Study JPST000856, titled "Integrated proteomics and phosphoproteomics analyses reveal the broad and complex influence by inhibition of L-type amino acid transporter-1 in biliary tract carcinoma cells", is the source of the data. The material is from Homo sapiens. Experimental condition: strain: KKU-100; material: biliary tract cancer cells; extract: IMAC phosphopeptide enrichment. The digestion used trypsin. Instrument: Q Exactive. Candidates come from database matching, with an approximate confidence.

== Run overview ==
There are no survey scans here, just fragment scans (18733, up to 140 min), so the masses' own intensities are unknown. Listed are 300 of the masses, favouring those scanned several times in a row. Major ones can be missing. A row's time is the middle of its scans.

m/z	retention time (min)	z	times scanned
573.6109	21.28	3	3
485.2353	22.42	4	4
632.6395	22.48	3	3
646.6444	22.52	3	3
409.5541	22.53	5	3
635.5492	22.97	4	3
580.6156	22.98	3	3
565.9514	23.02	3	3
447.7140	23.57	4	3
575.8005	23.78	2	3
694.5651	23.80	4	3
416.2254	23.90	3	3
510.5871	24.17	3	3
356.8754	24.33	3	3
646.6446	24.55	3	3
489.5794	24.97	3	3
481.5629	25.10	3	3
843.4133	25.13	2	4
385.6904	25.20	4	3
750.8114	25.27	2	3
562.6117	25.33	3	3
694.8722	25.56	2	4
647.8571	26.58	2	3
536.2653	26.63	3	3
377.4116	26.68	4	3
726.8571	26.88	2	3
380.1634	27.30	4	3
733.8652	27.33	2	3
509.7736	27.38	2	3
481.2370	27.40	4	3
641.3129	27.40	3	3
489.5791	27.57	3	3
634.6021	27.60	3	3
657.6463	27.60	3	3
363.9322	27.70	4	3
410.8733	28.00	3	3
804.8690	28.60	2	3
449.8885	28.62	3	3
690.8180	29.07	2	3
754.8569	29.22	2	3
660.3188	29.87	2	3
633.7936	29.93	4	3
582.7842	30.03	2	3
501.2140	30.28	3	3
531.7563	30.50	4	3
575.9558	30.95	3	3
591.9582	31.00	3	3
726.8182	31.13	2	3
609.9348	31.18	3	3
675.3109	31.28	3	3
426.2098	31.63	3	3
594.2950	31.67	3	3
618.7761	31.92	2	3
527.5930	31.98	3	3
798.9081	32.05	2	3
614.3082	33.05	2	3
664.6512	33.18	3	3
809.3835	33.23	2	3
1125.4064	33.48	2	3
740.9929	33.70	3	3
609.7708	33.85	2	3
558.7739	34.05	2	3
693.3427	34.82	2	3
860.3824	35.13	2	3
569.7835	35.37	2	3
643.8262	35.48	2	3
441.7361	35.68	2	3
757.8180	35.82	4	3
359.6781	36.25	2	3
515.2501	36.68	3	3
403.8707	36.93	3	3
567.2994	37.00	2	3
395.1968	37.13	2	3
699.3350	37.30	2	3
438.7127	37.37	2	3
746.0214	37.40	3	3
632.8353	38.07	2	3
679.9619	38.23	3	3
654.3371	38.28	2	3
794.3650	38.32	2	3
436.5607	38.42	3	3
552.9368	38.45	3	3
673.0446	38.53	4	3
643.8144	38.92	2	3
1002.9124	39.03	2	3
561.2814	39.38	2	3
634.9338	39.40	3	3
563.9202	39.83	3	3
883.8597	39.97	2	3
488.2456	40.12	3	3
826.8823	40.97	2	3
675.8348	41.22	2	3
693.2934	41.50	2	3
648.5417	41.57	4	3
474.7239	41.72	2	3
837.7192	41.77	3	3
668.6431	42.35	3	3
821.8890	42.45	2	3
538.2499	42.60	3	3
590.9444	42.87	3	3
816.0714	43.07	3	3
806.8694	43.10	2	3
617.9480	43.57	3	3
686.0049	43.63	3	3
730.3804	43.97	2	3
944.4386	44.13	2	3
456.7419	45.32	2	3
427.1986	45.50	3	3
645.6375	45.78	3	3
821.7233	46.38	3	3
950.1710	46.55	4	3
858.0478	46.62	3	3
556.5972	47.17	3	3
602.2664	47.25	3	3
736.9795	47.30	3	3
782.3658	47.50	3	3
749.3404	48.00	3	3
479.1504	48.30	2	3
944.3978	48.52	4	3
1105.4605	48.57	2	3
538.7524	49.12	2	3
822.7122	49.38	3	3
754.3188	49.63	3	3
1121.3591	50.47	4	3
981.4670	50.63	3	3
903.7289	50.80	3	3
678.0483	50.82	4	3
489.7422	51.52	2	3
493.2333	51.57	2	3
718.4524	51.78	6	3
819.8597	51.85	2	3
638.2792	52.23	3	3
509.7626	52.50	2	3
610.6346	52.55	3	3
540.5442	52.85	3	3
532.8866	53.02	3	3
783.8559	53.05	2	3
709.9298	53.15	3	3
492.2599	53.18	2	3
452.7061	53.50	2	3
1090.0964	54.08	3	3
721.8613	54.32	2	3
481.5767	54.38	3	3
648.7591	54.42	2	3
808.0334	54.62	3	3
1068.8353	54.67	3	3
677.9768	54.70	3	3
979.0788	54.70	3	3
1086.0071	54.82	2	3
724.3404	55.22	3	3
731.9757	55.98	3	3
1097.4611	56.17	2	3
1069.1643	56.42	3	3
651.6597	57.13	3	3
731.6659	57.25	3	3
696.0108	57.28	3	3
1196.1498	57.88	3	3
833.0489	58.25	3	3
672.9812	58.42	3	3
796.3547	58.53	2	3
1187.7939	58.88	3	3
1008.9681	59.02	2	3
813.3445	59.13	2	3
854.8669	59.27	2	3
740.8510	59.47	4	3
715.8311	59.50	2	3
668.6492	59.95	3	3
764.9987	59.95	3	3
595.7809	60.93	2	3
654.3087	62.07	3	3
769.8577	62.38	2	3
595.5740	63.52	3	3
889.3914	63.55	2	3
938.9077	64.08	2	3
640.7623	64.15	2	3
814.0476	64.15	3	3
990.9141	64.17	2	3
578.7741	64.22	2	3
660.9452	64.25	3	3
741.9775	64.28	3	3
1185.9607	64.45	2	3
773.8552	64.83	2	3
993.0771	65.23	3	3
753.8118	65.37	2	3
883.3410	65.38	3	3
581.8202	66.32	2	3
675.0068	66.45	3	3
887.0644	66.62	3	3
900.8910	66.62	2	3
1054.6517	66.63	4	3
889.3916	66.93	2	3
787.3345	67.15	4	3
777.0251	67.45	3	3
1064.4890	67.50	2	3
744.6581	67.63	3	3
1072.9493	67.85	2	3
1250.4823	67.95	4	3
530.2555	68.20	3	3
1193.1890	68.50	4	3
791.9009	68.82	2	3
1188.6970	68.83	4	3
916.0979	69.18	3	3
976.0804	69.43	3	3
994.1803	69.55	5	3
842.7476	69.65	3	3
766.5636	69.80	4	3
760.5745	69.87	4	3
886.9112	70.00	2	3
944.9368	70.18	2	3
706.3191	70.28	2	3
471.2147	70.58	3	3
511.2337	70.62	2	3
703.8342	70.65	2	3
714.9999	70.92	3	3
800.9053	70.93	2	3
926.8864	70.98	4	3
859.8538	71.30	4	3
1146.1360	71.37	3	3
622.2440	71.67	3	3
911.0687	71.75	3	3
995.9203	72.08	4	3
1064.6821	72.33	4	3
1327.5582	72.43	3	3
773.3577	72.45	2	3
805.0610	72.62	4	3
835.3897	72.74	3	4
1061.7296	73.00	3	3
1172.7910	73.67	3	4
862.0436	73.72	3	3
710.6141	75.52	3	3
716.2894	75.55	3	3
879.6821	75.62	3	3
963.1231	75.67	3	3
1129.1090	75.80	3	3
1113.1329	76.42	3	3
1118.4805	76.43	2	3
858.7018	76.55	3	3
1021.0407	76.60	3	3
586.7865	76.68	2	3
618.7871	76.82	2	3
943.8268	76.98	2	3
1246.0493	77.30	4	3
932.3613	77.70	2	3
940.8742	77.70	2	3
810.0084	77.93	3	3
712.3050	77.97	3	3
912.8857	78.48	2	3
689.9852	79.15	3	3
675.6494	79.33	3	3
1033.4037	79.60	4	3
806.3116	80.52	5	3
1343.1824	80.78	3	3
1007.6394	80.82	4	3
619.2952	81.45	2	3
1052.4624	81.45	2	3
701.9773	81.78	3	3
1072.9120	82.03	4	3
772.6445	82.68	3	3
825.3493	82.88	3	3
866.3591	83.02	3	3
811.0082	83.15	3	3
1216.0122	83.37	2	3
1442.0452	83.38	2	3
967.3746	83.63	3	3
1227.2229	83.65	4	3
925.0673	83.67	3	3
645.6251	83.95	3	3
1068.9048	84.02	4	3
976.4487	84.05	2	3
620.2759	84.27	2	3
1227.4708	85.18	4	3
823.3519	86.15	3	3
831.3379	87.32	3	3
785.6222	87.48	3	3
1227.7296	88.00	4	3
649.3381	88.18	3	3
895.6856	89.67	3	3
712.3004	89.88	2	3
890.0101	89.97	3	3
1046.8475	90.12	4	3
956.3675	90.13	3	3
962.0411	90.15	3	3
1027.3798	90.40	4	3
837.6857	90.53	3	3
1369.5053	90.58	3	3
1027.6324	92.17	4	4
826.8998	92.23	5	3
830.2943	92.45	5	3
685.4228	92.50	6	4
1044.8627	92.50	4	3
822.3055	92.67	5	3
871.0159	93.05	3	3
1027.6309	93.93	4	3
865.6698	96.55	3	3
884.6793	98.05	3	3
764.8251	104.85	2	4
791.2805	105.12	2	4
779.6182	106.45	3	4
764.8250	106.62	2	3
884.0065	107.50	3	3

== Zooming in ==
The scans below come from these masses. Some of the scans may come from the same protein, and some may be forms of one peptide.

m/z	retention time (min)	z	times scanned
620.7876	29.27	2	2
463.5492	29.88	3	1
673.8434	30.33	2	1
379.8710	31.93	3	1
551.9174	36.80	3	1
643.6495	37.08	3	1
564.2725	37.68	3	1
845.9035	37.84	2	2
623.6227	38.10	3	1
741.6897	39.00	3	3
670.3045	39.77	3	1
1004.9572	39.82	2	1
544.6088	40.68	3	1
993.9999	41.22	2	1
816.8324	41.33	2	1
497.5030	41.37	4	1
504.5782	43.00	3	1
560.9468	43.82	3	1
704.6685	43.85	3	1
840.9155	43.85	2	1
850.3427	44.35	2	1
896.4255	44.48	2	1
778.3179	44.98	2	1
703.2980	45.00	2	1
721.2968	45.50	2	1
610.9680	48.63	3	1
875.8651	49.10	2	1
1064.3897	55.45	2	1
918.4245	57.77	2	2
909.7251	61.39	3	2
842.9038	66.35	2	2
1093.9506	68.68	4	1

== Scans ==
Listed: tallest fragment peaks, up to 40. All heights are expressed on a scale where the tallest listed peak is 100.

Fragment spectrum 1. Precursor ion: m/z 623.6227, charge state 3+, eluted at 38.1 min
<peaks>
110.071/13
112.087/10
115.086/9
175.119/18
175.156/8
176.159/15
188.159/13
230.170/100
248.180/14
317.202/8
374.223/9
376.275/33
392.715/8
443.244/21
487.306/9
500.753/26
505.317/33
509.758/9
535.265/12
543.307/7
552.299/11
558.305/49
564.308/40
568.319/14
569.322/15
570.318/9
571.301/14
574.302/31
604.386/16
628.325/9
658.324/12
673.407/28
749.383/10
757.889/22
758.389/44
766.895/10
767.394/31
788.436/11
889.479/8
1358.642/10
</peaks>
Peak annotations:
376.275  y1 +K[TMT6plex]
505.317  y2 +E
604.386  y3 +V
317.202  b1 +[TMT6plex]-S
374.223  b2 +G
487.306  y2-H2O
673.407  y4-H3PO4
788.436  y5-H3PO4
889.479  y6-H3PO4
443.244  b3-H3PO4
571.301  b4-H3PO4
628.325  b5-H3PO4
392.715  b6-H3PO4++
500.753  b8-H3PO4++
112.087  immonium R-NH3
230.170  intact tag
Rank 1: [TMT6plex]-SGS[Phospho]QGRTDS[Phospho]VEK[TMT6plex] (99%)

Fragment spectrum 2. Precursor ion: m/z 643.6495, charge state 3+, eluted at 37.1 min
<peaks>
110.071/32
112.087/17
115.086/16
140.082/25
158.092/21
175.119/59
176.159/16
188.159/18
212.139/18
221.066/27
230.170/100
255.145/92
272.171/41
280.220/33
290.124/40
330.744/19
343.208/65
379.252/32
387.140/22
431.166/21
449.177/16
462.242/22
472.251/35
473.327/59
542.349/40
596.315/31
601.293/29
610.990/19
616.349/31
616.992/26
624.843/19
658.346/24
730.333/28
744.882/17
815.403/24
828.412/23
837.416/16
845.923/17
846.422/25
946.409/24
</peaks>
Peak annotations:
175.119  y1 +R
272.171  y2 +P
343.208  y3 +A
472.251  y4 +E
601.293  y5 +E
730.333  y6 +E
946.409  y8 +SE
158.092  y1-NH3
255.145  y2-NH3
379.252  b3-H3PO4++
744.882  b9-H3PO4++
610.990  precursor-H3PO4+++
112.087  immonium R-NH3
230.170  intact tag
Rank 1: [TMT6plex]-K[TMT6plex]TS[Phospho]QSEEEEAPR (75%); or [TMT6plex]-K[TMT6plex]T[Phospho]SQSEEEEAPR (25%)

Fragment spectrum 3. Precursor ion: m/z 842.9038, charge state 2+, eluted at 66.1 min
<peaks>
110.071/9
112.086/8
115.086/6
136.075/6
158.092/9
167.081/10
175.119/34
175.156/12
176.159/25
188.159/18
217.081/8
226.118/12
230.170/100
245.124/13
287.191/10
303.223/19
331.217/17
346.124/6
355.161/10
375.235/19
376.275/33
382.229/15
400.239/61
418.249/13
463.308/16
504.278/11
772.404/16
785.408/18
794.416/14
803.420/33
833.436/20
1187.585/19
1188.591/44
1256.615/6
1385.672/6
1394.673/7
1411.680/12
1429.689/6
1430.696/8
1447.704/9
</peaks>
Peak annotations:
175.119  y1 +R
375.235  y3 +LS
504.278  y4 +E
833.436  y7 +LSE
1187.585  y10 +PQE
331.217  b1 +[TMT6plex]-T
158.092  y1-NH3
245.124  y2-NH3
1256.615  y11-H3PO4
400.239  b2-H3PO4
303.223  a1
346.124  int. SEE
355.161  int. PQE
112.086  immonium R-NH3
230.170  intact tag
Rank 1: [TMT6plex]-TS[Phospho]PQELSEELSR (65%); or [TMT6plex]-TSPQELS[Phospho]EELSR (30%)

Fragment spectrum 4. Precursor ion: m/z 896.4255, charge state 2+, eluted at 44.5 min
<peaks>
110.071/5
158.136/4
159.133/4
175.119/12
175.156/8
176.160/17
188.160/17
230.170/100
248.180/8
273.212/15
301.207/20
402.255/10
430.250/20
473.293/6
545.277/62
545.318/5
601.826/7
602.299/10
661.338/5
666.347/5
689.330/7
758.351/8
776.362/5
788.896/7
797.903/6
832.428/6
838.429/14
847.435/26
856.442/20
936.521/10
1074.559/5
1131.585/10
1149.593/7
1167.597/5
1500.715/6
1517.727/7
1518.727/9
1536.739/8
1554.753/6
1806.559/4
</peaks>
Peak annotations:
936.521  y7
301.207  b1 +[TMT6plex]-A
430.250  b2 +E
545.277  b3 +D
602.299  b4 +G
689.330  b5 +S
1149.593  y10-H3PO4
758.351  b6-H3PO4
601.826  b8-H3PO4++
666.347  b9-H3PO4++
788.896  b12-H3PO4++
273.212  a1
402.255  a2
661.338  a5
847.435  precursor-H3PO4++
230.170  intact tag
Rank 1: [TMT6plex]-AEDGSS[Phospho]SK[TMT6plex]EGTSV (60%); or [TMT6plex]-AEDGSSS[Phospho]K[TMT6plex]EGTSV (35%)

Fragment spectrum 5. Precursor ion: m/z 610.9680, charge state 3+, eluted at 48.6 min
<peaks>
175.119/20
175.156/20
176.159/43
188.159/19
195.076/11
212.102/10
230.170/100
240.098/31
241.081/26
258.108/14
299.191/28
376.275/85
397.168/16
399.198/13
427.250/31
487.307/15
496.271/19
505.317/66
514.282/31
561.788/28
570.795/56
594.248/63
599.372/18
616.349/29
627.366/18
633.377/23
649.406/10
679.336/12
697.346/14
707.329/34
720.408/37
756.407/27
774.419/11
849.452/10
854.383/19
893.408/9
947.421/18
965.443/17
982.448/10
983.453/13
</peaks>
Peak annotations:
376.275  y1 +K[TMT6plex]
505.317  y2 +E
633.377  y3 +Q
720.408  y4 +S
849.452  y5 +E
397.168  b1 +[TMT6plex]-S[Phospho]
854.383  b5
982.448  b6 +Q
487.307  y2-H2O
616.349  y3-NH3
427.250  b2-H3PO4
514.282  b3-H3PO4
594.248  b3-H2O
627.366  b4-H3PO4
707.329  b4-H2O
756.407  b5-H3PO4
240.098  int. EQ-H2O
258.108  int. EQ
230.170  intact tag
Rank 1: [TMT6plex]-S[Phospho]QSIEQESQEK[TMT6plex] (99%)

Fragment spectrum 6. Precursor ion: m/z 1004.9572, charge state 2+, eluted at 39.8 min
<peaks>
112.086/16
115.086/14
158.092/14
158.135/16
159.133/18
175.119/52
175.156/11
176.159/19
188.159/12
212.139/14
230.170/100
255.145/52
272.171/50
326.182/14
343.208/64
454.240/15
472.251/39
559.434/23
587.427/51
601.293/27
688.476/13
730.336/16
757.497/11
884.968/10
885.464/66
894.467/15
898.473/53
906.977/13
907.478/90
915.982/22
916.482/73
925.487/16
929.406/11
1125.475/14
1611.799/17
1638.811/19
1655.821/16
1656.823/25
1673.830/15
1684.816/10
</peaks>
Peak annotations:
175.119  y1 +R
272.171  y2 +P
343.208  y3 +A
472.251  y4 +E
601.293  y5 +E
730.336  y6 +E
587.427  b1 +[TMT6plex]-K[TMT6plex]
688.476  b2 +T
158.092  y1-NH3
255.145  y2-NH3
326.182  y3-NH3
454.240  y4-H2O
757.497  b3-H3PO4
559.434  a1
112.086  immonium R-NH3
230.170  intact tag
Rank 1: [TMT6plex]-K[TMT6plex]TS[Phospho]QS[Phospho]EEEEAPR (98%)

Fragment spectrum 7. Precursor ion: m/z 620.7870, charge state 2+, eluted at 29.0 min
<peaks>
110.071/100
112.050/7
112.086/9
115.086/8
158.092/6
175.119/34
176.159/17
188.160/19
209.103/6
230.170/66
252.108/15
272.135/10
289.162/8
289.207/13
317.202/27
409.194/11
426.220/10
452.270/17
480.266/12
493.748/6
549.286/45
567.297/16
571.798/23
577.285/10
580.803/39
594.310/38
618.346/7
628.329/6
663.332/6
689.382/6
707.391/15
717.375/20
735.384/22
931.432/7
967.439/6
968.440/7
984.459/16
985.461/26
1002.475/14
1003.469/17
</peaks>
Peak annotations:
175.119  y1 +R
289.162  y2 +N
426.220  y3 +H
594.310  y5 +PA
317.202  b1 +[TMT6plex]-S
480.266  b2 +Y
158.092  y1-NH3
272.135  y2-NH3
409.194  y3-NH3
577.285  y5-NH3
663.332  y6-H3PO4
549.286  b3-H3PO4
717.375  b5-H3PO4
289.207  a1
452.270  a2
571.798  precursor-H3PO4++
209.103  int. AH
252.108  int. HN
110.071  immonium H
112.086  immonium R-NH3
230.170  intact tag
Rank 1: [TMT6plex]-SYS[Phospho]PAHNR (99%)

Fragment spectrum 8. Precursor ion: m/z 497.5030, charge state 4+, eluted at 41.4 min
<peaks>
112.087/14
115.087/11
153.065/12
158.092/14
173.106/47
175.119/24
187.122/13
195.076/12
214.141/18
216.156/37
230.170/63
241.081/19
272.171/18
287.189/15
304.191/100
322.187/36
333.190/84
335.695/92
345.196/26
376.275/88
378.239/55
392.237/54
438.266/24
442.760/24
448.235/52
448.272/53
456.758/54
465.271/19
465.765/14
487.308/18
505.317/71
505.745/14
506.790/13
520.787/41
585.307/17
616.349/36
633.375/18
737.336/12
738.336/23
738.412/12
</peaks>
Relative to scan 5, this peptide measures about 156.10 Da heavier. The peaks in common include scan 5's y1, y2 and y3.
Peak annotations:
376.275  y1 +K[TMT6plex]
505.317  y2 +E
633.375  y3 +Q
505.745  b6++
487.308  y2-H2O
616.349  y3-NH3
335.695  b4-H3PO4++
392.237  b5-H3PO4++
456.758  b6-H3PO4++
520.787  b7-H3PO4++
585.307  b8-H3PO4++
112.087  immonium R-NH3
230.170  intact tag
Rank 1: [TMT6plex]-RSQS[Phospho]IEQESQEK[TMT6plex] (90%); or [TMT6plex]-RS[Phospho]QSIEQESQEK[TMT6plex] (5%)

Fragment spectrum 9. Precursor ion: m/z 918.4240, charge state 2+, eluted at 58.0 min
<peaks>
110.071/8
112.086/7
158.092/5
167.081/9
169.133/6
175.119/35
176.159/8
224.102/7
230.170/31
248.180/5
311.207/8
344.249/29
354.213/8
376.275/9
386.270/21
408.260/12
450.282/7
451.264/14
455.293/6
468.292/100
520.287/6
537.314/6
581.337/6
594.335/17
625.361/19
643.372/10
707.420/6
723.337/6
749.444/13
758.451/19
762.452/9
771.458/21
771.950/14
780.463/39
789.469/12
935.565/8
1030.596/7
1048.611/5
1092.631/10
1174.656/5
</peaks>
Peak annotations:
175.119  y1 +R
468.292  y4 +PPV
386.270  b1 +[TMT6plex]-R
158.092  y1-NH3
354.213  y3-NH3
450.282  y4-H2O
451.264  y4-NH3
537.314  y5-H3PO4
594.335  y6-H3PO4
707.420  y7-H3PO4
455.293  b2-H3PO4
723.337  b4-H3PO4
112.086  immonium R-NH3
230.170  intact tag
Rank 1: [TMT6plex]-RS[Phospho]TS[Phospho]PIIGS[Phospho]PPVR (60%); or [TMT6plex]-RST[Phospho]S[Phospho]PIIGS[Phospho]PPVR (15%); or [TMT6plex]-RS[Phospho]T[Phospho]SPIIGS[Phospho]PPVR (10%)

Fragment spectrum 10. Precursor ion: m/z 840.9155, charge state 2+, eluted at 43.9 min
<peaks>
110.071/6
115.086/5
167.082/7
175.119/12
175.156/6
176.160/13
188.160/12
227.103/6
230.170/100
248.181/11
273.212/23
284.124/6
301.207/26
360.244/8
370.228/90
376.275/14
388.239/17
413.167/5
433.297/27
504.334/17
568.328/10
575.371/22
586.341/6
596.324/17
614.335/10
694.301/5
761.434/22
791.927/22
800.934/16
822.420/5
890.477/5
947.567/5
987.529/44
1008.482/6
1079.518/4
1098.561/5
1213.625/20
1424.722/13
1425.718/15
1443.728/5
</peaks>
Peak annotations:
376.275  y1 +K[TMT6plex]
433.297  y2 +G
504.334  y3 +A
575.371  y4 +A
761.434  y6 +GE
890.477  y7 +E
987.529  y8 +P
1213.625  y10 +PE
301.207  b1 +[TMT6plex]-A
694.301  b4 +S[Phospho]PE
1098.561  y9-H2O
370.228  b2-H3PO4
596.324  b4-H3PO4
822.420  b6-H3PO4
1008.482  b8-H3PO4
1079.518  b9-H3PO4
273.212  a1
791.927  precursor-H3PO4++
227.103  int. PE
284.124  int. PEG
413.167  int. EPEG
230.170  intact tag
Rank 1: [TMT6plex]-AS[Phospho]PEPEGEAAGK[TMT6plex] (99%)

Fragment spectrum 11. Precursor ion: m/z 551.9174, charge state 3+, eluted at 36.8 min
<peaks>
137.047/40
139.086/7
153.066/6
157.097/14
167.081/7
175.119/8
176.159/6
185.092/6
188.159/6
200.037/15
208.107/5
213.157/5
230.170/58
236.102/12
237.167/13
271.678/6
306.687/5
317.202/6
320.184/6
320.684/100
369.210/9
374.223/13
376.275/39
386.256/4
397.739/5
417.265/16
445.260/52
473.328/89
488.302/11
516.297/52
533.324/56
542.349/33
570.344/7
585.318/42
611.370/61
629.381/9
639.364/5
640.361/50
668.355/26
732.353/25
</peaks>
Peak annotations:
376.275  y1 +K[TMT6plex]
473.328  y2 +P
237.167  y2++
317.202  b1 +[TMT6plex]-S
374.223  b2 +G
445.260  b3 +A
516.297  b4 +A
542.349  y3-H3PO4
271.678  y3-H3PO4++
629.381  y4-H3PO4
585.318  b5-H3PO4
732.353  b6-H3PO4
417.265  a3
488.302  a4
157.097  int. PS-CO
167.081  int. PS-H2O
185.092  int. PS
230.170  intact tag
Rank 1: [TMT6plex]-SGAAS[Phospho]M[Oxidation]PSS[Phospho]PK[TMT6plex] (90%); or [TMT6plex]-SGAASM[Oxidation]PS[Phospho]S[Phospho]PK[TMT6plex] (5%)

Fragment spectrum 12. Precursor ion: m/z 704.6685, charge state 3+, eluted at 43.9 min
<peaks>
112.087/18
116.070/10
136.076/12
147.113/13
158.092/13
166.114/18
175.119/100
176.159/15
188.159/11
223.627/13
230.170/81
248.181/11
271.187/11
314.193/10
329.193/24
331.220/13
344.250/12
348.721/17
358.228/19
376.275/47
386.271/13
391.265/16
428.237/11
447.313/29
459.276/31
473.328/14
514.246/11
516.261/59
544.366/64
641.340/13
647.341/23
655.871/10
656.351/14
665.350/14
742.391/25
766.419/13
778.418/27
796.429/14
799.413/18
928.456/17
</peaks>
Peak annotations:
376.275  y1 +K[TMT6plex]
447.313  y2 +A
544.366  y3 +P
358.228  b1 +[TMT6plex]-Q
459.276  b2 +T
742.391  b5 +PAD
799.413  b6 +G
928.456  b7 +E
230.170  intact tag
Rank 1: [TMT6plex]-QTPADGEAS[Phospho]GESEPAK[TMT6plex] (55%); or [TMT6plex]-QTPADGEASGES[Phospho]EPAK[TMT6plex] (45%)

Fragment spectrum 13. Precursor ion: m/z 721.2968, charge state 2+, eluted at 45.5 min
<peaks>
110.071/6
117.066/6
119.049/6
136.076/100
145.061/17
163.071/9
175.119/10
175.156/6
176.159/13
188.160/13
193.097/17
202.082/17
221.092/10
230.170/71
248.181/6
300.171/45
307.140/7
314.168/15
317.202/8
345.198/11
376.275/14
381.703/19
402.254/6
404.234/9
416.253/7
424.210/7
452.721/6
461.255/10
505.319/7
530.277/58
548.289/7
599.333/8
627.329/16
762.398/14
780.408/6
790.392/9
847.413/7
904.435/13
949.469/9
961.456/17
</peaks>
Peak annotations:
163.071  y2 +SG
317.202  b1 +[TMT6plex]-S
404.234  b2 +S
461.255  b3 +G
145.061  y2-H2O
202.082  y3-H2O
530.277  b4-H3PO4
627.329  b5-H3PO4
790.392  b6-H3PO4
847.413  b7-H3PO4
904.435  b8-H3PO4
961.456  b9-H3PO4
193.097  int. YG-CO
221.092  int. YG
136.076  immonium Y
230.170  intact tag
Rank 1: [TMT6plex]-SSGS[Phospho]PYGGGYGSG (75%); or other (25%)

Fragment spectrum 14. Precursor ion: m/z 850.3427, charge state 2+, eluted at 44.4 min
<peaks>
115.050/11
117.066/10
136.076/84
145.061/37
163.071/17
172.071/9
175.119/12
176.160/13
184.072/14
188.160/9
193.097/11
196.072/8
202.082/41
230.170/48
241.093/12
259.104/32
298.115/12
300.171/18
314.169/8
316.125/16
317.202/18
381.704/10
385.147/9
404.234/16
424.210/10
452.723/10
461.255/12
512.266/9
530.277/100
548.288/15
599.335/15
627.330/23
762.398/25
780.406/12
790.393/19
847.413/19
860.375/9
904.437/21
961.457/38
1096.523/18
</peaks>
Peak annotations:
163.071  y2 +SG
317.202  b1 +[TMT6plex]-S
404.234  b2 +S
461.255  b3 +G
145.061  y2-H2O
202.082  y3-H2O
259.104  y4-H2O
316.125  y5-H2O
530.277  b4-H3PO4
627.330  b5-H3PO4
790.393  b6-H3PO4
847.413  b7-H3PO4
904.437  b8-H3PO4
961.457  b9-H3PO4
115.050  int. GG
172.071  int. GGG
136.076  immonium Y
230.170  intact tag
Rank 1: [TMT6plex]-SSGS[Phospho]PYGGGYGSGGGSG (80%); or other (20%)

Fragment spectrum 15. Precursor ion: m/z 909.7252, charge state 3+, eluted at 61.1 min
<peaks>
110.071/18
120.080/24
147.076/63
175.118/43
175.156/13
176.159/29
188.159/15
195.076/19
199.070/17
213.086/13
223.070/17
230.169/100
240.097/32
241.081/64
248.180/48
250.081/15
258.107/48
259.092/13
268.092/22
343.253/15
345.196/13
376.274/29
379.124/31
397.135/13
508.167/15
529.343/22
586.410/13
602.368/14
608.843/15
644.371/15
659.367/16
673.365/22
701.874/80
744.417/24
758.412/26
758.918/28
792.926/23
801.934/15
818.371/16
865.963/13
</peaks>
Peak annotations:
147.076  y1 +Q
343.253  b1 +[TMT6plex]-L
608.843  b6++
673.365  b7++ +E
701.874  b8++ +G
758.412  b9++ +I
801.934  b10++ +S
865.963  b11++ +Q
258.107  y2-H2O
259.092  y2-NH3
792.926  b10-H2O++
230.169  intact tag
758.918  b9++ isotope
Rank 1: [TMT6plex]-LEK[TMT6plex]EEEEGISQES[Phospho]S[Phospho]EEEQ (75%); or [TMT6plex]-LEK[TMT6plex]EEEEGIS[Phospho]QESS[Phospho]EEEQ (5%); or [TMT6plex]-LEK[TMT6plex]EEEEGIS[Phospho]QES[Phospho]SEEEQ (5%)

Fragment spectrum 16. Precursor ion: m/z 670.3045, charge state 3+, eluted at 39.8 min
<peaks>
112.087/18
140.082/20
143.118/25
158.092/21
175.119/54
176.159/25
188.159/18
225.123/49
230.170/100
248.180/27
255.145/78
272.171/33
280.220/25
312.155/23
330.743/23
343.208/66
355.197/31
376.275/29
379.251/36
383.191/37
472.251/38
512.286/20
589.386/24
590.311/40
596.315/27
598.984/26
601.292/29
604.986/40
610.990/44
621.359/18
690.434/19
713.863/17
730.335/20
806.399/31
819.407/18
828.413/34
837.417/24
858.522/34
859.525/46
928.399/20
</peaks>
Same neutral mass as scan 6, at another charge and at about the same time. The peaks in common include scan 6's y1, y2, y3, y4, y5 and y6.
Peak annotations:
175.119  y1 +R
272.171  y2 +P
343.208  y3 +A
472.251  y4 +E
601.292  y5 +E
730.335  y6 +E
158.092  y1-NH3
255.145  y2-NH3
928.399  y8-H3PO4
379.251  b3-H3PO4++
112.087  immonium R-NH3
230.170  intact tag
Rank 1: [TMT6plex]-K[TMT6plex]TS[Phospho]QS[Phospho]EEEEAPR (80%); or [TMT6plex]-K[TMT6plex]T[Phospho]SQS[Phospho]EEEEAPR (15%)

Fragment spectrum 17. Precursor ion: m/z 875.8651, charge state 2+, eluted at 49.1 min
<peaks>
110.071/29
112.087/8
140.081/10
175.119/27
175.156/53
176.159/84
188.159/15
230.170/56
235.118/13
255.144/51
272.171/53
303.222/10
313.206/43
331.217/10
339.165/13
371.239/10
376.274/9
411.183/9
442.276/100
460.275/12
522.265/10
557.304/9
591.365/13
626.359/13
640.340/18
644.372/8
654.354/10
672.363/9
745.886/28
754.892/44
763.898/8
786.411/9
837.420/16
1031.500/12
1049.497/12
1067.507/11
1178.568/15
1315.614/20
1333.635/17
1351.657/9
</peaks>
Peak annotations:
175.119  y1 +R
272.171  y2 +P
371.239  y3 +V
442.276  y4 +A
557.304  y5 +D
411.183  b1 +[TMT6plex]-T[Phospho]
255.144  y2-NH3
640.340  y6-CH4SO
460.275  b2-H3PO4
654.354  b4-H3PO4
110.071  immonium H
112.087  immonium R-NH3
230.170  intact tag
Rank 1: [TMT6plex]-T[Phospho]FGHNT[Phospho]M[Oxidation]DAVPR (99%)

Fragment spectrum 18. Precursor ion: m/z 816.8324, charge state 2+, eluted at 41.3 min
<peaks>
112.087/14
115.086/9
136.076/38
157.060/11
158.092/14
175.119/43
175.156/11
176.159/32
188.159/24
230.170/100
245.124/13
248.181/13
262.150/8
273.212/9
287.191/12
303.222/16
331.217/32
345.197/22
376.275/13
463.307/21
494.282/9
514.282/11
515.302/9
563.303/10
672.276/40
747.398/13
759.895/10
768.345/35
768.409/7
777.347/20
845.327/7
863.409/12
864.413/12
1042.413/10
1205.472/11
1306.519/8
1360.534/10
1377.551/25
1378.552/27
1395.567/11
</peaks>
Peak annotations:
175.119  y1 +R
262.150  y2 +S
672.276  y5 +C[Carbamidomethyl]SY
331.217  b1 +[TMT6plex]-T
494.282  b2 +Y
158.092  y1-NH3
245.124  y2-NH3
563.303  b3-H3PO4
863.409  b6-H3PO4
303.222  a1
112.087  immonium R-NH3
136.076  immonium Y
230.170  intact tag
864.413  b6-H3PO4 isotope
Rank 1: [TMT6plex]-TYS[Phospho]QGDC[Carbamidomethyl]SYSR (99%)

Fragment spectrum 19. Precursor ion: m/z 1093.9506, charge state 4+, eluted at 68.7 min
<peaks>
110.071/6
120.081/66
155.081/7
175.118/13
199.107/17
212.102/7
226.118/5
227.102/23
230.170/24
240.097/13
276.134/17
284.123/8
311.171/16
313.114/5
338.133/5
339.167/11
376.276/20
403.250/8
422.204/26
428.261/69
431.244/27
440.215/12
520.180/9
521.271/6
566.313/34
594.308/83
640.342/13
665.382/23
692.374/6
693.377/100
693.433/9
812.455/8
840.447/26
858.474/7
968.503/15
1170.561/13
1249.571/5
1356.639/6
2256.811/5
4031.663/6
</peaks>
Peak annotations:
175.118  y1 +R
428.261  y4 +GPV
640.342  y6 +PD
431.244  b3 +[TMT6plex]-GGS
594.308  b4 +Y
693.377  b5 +V
840.447  b6 +F
968.503  b7 +Q
1170.561  b9 +SD
403.250  a3
566.313  a4
665.382  a5
812.455  a6
155.081  int. GP
199.107  int. PE-CO
227.102  int. PE
276.134  int. FQ
284.123  int. EGP
110.071  immonium H
120.081  immonium F
230.170  intact tag
Rank 1: [TMT6plex]-GGSYVFQSDEGPEPEAEES[Phospho]DLDSGS[Phospho]VHSAS[Phospho]GRPDGPVR (10%); or [TMT6plex]-GGSYVFQSDEGPEPEAEES[Phospho]DLDSGS[Phospho]VHS[Phospho]ASGRPDGPVR (10%); or [TMT6plex]-GGSYVFQSDEGPEPEAEES[Phospho]DLDSGSVHS[Phospho]AS[Phospho]GRPDGPVR (10%); or [TMT6plex]-GGSYVFQSDEGPEPEAEES[Phospho]DLDS[Phospho]GSVHSAS[Phospho]GRPDGPVR (10%); or other (60%)

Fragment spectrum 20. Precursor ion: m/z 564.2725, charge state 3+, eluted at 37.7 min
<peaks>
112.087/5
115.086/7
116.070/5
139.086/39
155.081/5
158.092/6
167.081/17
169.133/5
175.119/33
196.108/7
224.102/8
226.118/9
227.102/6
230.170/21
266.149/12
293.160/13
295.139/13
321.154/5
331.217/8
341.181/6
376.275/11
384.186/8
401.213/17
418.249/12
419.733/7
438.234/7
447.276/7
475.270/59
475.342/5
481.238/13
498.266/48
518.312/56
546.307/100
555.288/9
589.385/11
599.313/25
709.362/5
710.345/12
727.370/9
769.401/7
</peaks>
Peak annotations:
175.119  y1 +R
401.213  y3 +PE
498.266  y4 +P
599.313  y5 +T
727.370  y6 +Q
331.217  b1 +[TMT6plex]-T
418.249  b2 +S
475.270  b3 +G
546.307  b4 +A
158.092  y1-NH3
384.186  y3-NH3
481.238  y4-NH3
709.362  y6-H2O
710.345  y6-NH3
769.401  b7-H3PO4
447.276  a3
518.312  a4
155.081  int. PG
226.118  int. PQ
227.102  int. PE
112.087  immonium R-NH3
230.170  intact tag
Rank 1: [TMT6plex]-TSGAPGS[Phospho]PQTPPER (99%)

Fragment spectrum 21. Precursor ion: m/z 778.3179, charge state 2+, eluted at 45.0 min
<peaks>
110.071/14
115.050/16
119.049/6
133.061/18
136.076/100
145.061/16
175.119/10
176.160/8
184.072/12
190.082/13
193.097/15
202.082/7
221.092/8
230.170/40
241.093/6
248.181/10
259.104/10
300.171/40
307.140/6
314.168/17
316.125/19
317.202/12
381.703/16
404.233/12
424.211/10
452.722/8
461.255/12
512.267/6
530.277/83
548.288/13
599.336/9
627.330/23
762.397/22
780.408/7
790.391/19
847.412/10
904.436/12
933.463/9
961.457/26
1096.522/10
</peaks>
Peak annotations:
133.061  y2 +GG
190.082  y3 +G
317.202  b1 +[TMT6plex]-S
404.233  b2 +S
461.255  b3 +G
115.050  y2-H2O
259.104  y4-H2O
316.125  y5-H2O
530.277  b4-H3PO4
627.330  b5-H3PO4
790.391  b6-H3PO4
847.412  b7-H3PO4
904.436  b8-H3PO4
961.457  b9-H3PO4
145.061  int. SG
184.072  int. GSG-H2O
193.097  int. YG-CO
202.082  int. GSG
221.092  int. YG
136.076  immonium Y
230.170  intact tag
Rank 1: [TMT6plex]-SSGS[Phospho]PYGGGYGSGGG (85%); or other (15%)

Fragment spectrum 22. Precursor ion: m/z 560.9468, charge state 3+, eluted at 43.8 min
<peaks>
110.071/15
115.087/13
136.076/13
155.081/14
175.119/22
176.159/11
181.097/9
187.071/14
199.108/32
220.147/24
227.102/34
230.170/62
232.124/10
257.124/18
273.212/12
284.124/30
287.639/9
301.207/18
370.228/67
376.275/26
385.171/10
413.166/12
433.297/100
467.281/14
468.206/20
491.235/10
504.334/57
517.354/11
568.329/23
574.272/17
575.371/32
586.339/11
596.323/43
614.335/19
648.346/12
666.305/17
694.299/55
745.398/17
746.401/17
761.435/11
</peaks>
The same neutral mass as scan 10, at another charge and at about the same time. Recurring here: scan 10's b1, b4, y1, y2, y3, y4 and y6.
Peak annotations:
376.275  y1 +K[TMT6plex]
433.297  y2 +G
504.334  y3 +A
575.371  y4 +A
761.435  y6 +GE
301.207  b1 +[TMT6plex]-A
468.206  b2 +S[Phospho]
694.299  b4 +PE
370.228  b2-H3PO4
467.281  b3-H3PO4
596.323  b4-H3PO4
273.212  a1
666.305  a4
187.071  int. EG
199.108  int. PE-CO
227.102  int. PE
284.124  int. PEG
413.166  int. EPEG
230.170  intact tag
Rank 1: [TMT6plex]-AS[Phospho]PEPEGEAAGK[TMT6plex] (99%)

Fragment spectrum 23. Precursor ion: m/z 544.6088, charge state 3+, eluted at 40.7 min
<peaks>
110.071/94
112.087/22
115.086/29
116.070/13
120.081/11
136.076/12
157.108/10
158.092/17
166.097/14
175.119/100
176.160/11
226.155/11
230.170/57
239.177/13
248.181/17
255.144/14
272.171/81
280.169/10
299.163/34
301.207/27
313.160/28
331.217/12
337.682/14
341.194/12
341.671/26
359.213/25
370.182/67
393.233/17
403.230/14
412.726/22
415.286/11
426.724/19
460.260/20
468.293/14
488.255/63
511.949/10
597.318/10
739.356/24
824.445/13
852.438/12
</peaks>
Peak annotations:
175.119  y1 +R
403.230  y3 +VE
280.169  y4++ +R
337.682  y5++ +D
393.233  b1 +[TMT6plex]-Y
157.108  y1-H2O
158.092  y1-NH3
488.255  b6-H3PO4++
511.949  precursor-H3PO4+++
112.087  immonium R-NH3
136.076  immonium Y
230.170  intact tag
Rank 1: [TMT6plex]-YLRT[Phospho]DDRVER (80%); or other (20%)

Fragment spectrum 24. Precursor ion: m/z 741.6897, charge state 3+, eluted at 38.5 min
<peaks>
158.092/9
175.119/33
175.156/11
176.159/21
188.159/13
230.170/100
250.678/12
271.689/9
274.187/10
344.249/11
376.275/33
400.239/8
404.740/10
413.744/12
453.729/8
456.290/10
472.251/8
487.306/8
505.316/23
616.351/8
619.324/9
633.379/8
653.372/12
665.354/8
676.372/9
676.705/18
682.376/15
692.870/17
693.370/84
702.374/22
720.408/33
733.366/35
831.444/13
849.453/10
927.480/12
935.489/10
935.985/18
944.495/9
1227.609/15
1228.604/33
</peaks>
Against scan 8, the neutral mass is about 236.06 Da heavier. Shared peaks include scan 8's y1, y2 and y3.
Peak annotations:
376.275  y1 +K[TMT6plex]
505.316  y2 +E
633.379  y3 +Q
720.408  y4 +S
849.453  y5 +E
271.689  b2++ +[TMT6plex]-RR
487.306  y2-H2O
616.351  y3-NH3
831.444  y5-H2O
453.729  b5-H3PO4++
230.170  intact tag
Rank 1: [TMT6plex]-RRS[Phospho]QS[Phospho]IEQESQEK[TMT6plex] (95%)

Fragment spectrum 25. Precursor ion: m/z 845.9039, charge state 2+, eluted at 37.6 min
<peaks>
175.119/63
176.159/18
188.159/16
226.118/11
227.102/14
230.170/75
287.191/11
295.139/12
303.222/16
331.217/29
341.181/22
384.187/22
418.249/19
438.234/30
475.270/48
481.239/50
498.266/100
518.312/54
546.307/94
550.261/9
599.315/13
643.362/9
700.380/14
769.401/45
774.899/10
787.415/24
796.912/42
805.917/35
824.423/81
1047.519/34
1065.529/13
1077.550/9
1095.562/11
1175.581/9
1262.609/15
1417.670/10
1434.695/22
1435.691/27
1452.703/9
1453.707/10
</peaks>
Same neutral mass as scan 20, at another charge and at about the same time. Shared peaks include scan 20's b1, b2, b3, b4, y1, y4 and y5.
Peak annotations:
175.119  y1 +R
498.266  y4 +PPE
599.315  y5 +T
824.423  y7 +PQ
331.217  b1 +[TMT6plex]-T
418.249  b2 +S
475.270  b3 +G
546.307  b4 +A
643.362  b5 +P
700.380  b6 +G
384.187  y3-NH3
481.239  y4-NH3
1047.519  y10-H3PO4
1175.581  y12-H3PO4
1262.609  y13-H3PO4
769.401  b7-H3PO4
1095.562  b10-H3PO4
303.222  a1
518.312  a4
796.912  precursor-H3PO4++
226.118  int. PQ
227.102  int. PE
230.170  intact tag
Rank 1: [TMT6plex]-TSGAPGS[Phospho]PQTPPER (98%)

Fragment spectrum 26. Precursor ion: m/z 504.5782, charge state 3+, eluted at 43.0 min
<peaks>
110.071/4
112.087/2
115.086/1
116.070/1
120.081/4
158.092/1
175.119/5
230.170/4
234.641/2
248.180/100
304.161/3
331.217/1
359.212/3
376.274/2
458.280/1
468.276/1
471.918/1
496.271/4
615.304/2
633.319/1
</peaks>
Peak annotations:
175.119  y1 +R
304.161  y2 +E
359.212  b1 +[TMT6plex]-E
496.271  b2 +H
158.092  y1-NH3
615.304  y5-H3PO4
331.217  a1
468.276  a2
471.918  precursor-H3PO4+++
110.071  immonium H
112.087  immonium R-NH3
120.081  immonium F
230.170  intact tag
Rank 1: [TMT6plex]-EHFRS[Phospho]LEER (98%)

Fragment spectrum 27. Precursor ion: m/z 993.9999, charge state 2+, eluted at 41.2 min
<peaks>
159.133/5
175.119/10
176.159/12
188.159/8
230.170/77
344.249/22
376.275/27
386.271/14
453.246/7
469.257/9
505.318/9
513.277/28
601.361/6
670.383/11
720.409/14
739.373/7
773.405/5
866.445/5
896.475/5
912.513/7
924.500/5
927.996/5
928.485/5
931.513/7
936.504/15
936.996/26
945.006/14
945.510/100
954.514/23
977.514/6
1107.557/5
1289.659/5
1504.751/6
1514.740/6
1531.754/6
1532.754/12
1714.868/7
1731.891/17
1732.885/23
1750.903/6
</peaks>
Against scan 5, this peptide measures about 156.10 Da heavier. Recurring here: scan 5's y1, y2 and y4.
Peak annotations:
376.275  y1 +K[TMT6plex]
505.318  y2 +E
720.409  y4 +SQ
977.514  y6 +QE
386.271  b1 +[TMT6plex]-R
601.361  b3 +SQ
670.383  b4-H3PO4
912.513  b6-H3PO4
945.006  precursor-H3PO4++
230.170  intact tag
Rank 1: [TMT6plex]-RSQS[Phospho]IEQESQEK[TMT6plex] (90%); or [TMT6plex]-RS[Phospho]QSIEQESQEK[TMT6plex] (5%)

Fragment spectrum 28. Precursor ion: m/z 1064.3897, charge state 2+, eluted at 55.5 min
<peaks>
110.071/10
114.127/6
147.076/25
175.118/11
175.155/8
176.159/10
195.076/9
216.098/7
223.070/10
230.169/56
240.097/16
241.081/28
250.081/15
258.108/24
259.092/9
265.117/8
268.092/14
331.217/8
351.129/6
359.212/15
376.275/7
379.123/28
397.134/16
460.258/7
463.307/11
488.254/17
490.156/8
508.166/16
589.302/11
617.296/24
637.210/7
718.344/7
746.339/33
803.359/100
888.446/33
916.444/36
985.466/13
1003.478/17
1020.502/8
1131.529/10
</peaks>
Peak annotations:
147.076  y1 +Q
359.212  b1 +[TMT6plex]-E
488.254  b2 +E
617.296  b3 +E
746.339  b4 +E
803.359  b5 +G
916.444  b6 +I
1003.478  b7 +S
1131.529  b8 +Q
258.108  y2-H2O
259.092  y2-NH3
985.466  b7-H2O
331.217  a1
460.258  a2
589.302  a3
718.344  a4
888.446  a6
216.098  int. SQ
230.169  intact tag
Rank 1: [TMT6plex]-EEEEGISQES[Phospho]S[Phospho]EEEQ (98%)

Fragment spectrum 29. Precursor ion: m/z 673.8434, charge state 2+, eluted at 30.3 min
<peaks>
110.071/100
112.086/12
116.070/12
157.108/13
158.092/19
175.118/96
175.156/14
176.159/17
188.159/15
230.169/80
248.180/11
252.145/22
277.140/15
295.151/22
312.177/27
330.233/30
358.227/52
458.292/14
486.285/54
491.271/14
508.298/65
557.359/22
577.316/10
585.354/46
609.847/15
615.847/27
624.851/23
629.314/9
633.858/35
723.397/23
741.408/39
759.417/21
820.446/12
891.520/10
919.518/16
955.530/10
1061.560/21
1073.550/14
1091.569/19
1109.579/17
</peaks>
Peak annotations:
175.118  y1 +R
312.177  y2 +H
508.298  y4 +PV
358.227  b1 +[TMT6plex]-Q
486.285  b2 +Q
585.354  b3 +V
157.108  y1-H2O
158.092  y1-NH3
295.151  y2-NH3
491.271  y4-NH3
577.316  y5-H3PO4
741.408  b5-H3PO4
330.233  a1
458.292  a2
557.359  a3
624.851  precursor-H3PO4++
110.071  immonium H
112.086  immonium R-NH3
230.169  intact tag
Rank 1: [TMT6plex]-QQVSS[Phospho]PVHR (98%)

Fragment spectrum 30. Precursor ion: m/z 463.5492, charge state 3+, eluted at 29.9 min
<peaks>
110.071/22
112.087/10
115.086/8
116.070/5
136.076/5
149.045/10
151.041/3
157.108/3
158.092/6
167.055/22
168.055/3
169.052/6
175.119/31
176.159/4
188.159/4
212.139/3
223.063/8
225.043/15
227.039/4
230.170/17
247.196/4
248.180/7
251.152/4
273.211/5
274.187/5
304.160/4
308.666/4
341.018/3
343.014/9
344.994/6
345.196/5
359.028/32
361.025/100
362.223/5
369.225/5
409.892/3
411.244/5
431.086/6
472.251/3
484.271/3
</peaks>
Peak annotations:
175.119  y1 +R
274.187  y2 +V
411.244  y3 +H
345.196  b1 +[TMT6plex]-D
251.152  b2++ +R
157.108  y1-H2O
158.092  y1-NH3
484.271  b2-NH3
110.071  immonium H
112.087  immonium R-NH3
136.076  immonium Y
230.170  intact tag
Rank 1: [TMT6plex]-DRM[Oxidation]SY[Phospho]HVR (65%); or [TMT6plex]-DRM[Oxidation]S[Phospho]YHVR (30%)

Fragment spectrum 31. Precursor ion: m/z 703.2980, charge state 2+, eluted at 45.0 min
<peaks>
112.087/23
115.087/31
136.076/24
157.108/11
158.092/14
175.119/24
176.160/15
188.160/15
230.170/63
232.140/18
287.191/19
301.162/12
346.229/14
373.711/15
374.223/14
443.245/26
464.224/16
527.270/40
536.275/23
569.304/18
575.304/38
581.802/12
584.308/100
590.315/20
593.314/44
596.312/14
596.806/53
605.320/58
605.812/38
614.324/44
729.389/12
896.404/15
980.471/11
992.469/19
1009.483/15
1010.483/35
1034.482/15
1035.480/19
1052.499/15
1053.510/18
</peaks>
Peak annotations:
175.119  y1 +R
232.140  y2 +G
287.191  b1 +[TMT6plex]-G
374.223  b2 +S
157.108  y1-H2O
158.092  y1-NH3
301.162  y3-H3PO4
464.224  y4-H3PO4
443.245  b3-H3PO4
590.315  b4-H3PO4
373.711  b5-H3PO4++
346.229  a2
112.087  immonium R-NH3
136.076  immonium Y
230.170  intact tag
Rank 1: [TMT6plex]-GSS[Phospho]FRYS[Phospho]GR (90%)

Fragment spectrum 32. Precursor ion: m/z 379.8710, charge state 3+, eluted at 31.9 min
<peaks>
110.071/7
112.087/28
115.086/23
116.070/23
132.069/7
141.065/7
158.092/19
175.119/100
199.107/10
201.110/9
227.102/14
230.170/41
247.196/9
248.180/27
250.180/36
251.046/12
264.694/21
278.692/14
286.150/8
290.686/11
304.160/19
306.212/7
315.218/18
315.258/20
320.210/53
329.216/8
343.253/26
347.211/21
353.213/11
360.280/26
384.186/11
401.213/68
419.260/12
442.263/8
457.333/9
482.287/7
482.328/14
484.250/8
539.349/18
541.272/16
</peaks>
Peak annotations:
175.119  y1 +R
304.160  y2 +E
401.213  y3 +P
201.110  y3++
343.253  b1 +[TMT6plex]-L
250.180  b2++ +R
278.692  b3++ +G
158.092  y1-NH3
286.150  y2-H2O
384.186  y3-NH3
484.250  y4-H3PO4
541.272  y5-H3PO4
482.328  b2-NH3
539.349  b3-NH3
320.210  b4-H3PO4++
315.258  a1
347.211  precursor-H3PO4+++
199.107  int. PE-CO
227.102  int. PE
112.087  immonium R-NH3
230.170  intact tag
Rank 1: [TMT6plex]-LRGT[Phospho]PER (99%)

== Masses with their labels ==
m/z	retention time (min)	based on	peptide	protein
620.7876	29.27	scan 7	[TMT6plex]-SYS[Phospho]PAHNR	THRAP3
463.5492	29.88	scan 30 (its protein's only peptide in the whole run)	[TMT6plex]-DRM[Oxidation]SY[Phospho]HVR (site uncertain)	MAZ (or a close relative) (rests on one peptide)
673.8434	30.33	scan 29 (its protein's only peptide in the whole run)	[TMT6plex]-QQVSS[Phospho]PVHR	ZKSCAN2 (rests on one peptide)
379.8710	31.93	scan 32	[TMT6plex]-LRGT[Phospho]PER	MICAL3
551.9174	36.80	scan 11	[TMT6plex]-SGAAS[Phospho]M[Oxidation]PSS[Phospho]PK[TMT6plex] (site uncertain)	PHLDB2
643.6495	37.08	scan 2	[TMT6plex]-K[TMT6plex]TS[Phospho]QSEEEEAPR (site uncertain)	MICAL3
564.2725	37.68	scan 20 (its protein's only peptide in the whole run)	[TMT6plex]-TSGAPGS[Phospho]PQTPPER	HEXIM2 (rests on one peptide)
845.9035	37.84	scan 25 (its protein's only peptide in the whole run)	[TMT6plex]-TSGAPGS[Phospho]PQTPPER	HEXIM2 (rests on one peptide)
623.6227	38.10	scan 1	[TMT6plex]-SGS[Phospho]QGRTDS[Phospho]VEK[TMT6plex]	PRPF38B
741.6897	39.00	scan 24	[TMT6plex]-RRS[Phospho]QS[Phospho]IEQESQEK[TMT6plex]	PRPF38B
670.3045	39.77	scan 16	[TMT6plex]-K[TMT6plex]TS[Phospho]QS[Phospho]EEEEAPR (site uncertain)	MICAL3
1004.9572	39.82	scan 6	[TMT6plex]-K[TMT6plex]TS[Phospho]QS[Phospho]EEEEAPR	MICAL3
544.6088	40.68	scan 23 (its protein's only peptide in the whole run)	[TMT6plex]-YLRT[Phospho]DDRVER (uncertain)	MGST1, if the peptide is right (rests on one peptide)
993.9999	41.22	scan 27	[TMT6plex]-RSQS[Phospho]IEQESQEK[TMT6plex] (site uncertain)	PRPF38B
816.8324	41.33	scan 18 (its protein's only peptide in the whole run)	[TMT6plex]-TYS[Phospho]QGDC[Carbamidomethyl]SYSR	DNAJC30 (rests on one peptide)
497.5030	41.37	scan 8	[TMT6plex]-RSQS[Phospho]IEQESQEK[TMT6plex] (site uncertain)	PRPF38B
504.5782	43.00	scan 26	[TMT6plex]-EHFRS[Phospho]LEER	PHLDB2
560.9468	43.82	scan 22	[TMT6plex]-AS[Phospho]PEPEGEAAGK[TMT6plex]	IRF2BP1
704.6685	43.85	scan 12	[TMT6plex]-QTPADGEAS[Phospho]GESEPAK[TMT6plex] (site uncertain)	SLC12A2
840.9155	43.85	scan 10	[TMT6plex]-AS[Phospho]PEPEGEAAGK[TMT6plex]	IRF2BP1
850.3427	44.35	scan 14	[TMT6plex]-SSGS[Phospho]PYGGGYGSGGGSG (uncertain)	HNRNPA3, if the peptide is right
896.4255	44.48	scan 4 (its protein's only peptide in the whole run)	[TMT6plex]-AEDGSS[Phospho]SK[TMT6plex]EGTSV (site uncertain)	RRBP1 (rests on one peptide)
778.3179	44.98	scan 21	[TMT6plex]-SSGS[Phospho]PYGGGYGSGGG	HNRNPA3
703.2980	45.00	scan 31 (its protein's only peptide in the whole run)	[TMT6plex]-GSS[Phospho]FRYS[Phospho]GR	FARP2 (or a close relative) (rests on one peptide)
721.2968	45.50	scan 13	[TMT6plex]-SSGS[Phospho]PYGGGYGSG (uncertain)	HNRNPA3, if the peptide is right
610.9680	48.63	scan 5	[TMT6plex]-S[Phospho]QSIEQESQEK[TMT6plex]	PRPF38B
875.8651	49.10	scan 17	[TMT6plex]-T[Phospho]FGHNT[Phospho]M[Oxidation]DAVPR	SLC12A2
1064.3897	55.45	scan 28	[TMT6plex]-EEEEGISQES[Phospho]S[Phospho]EEEQ	HMGA1
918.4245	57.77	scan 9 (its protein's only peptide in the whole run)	[TMT6plex]-RS[Phospho]TS[Phospho]PIIGS[Phospho]PPVR (site uncertain)	PATL1 (rests on one peptide)
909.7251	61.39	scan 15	[TMT6plex]-LEK[TMT6plex]EEEEGISQES[Phospho]S[Phospho]EEEQ (site uncertain)	HMGA1
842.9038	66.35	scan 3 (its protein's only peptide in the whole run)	[TMT6plex]-TS[Phospho]PQELSEELSR (site uncertain)	NEDD4L (rests on one peptide)
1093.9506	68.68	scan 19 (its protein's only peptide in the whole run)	[TMT6plex]-GGSYVFQSDEGPEPEAEES[Phospho]DLDSGS[Phospho]VHSAS[Phospho]GRPDGPVR (only a guess)	CHD3, if the peptide is right (rests on one peptide)

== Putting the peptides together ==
- Scans 1, 5, 8, 24 and 27: 4 peptides of Pre-mRNA-splicing factor 38B (PRPF38B, Q5VTL8). These scans cover residues 473-484 and 525-537 of its 546 residues.
- Scans 2, 6, 16 and 32: 2 peptides of [F-actin]-monooxygenase MICAL3 (MICAL3, Q7RTP6). These scans cover residues 683-694 and 884-890 of its 2002 residues.
- Scans 11 and 26: 2 peptides of Pleckstrin homology-like domain family B member 2 (PHLDB2, Q86SQ0). These scans cover residues 196-206 and 877-885 of its 1253 residues.
- Scans 12 and 17: 2 peptides of Solute carrier family 12 member 2 (SLC12A2, P55011). These scans cover residues 115-130 and 212-223 of its 1212 residues.
- Scans 15 and 28: 2 peptides of High mobility group protein HMG-I/HMG-Y (HMGA1, P17096). These scans cover residues 90-107 of its 107 residues.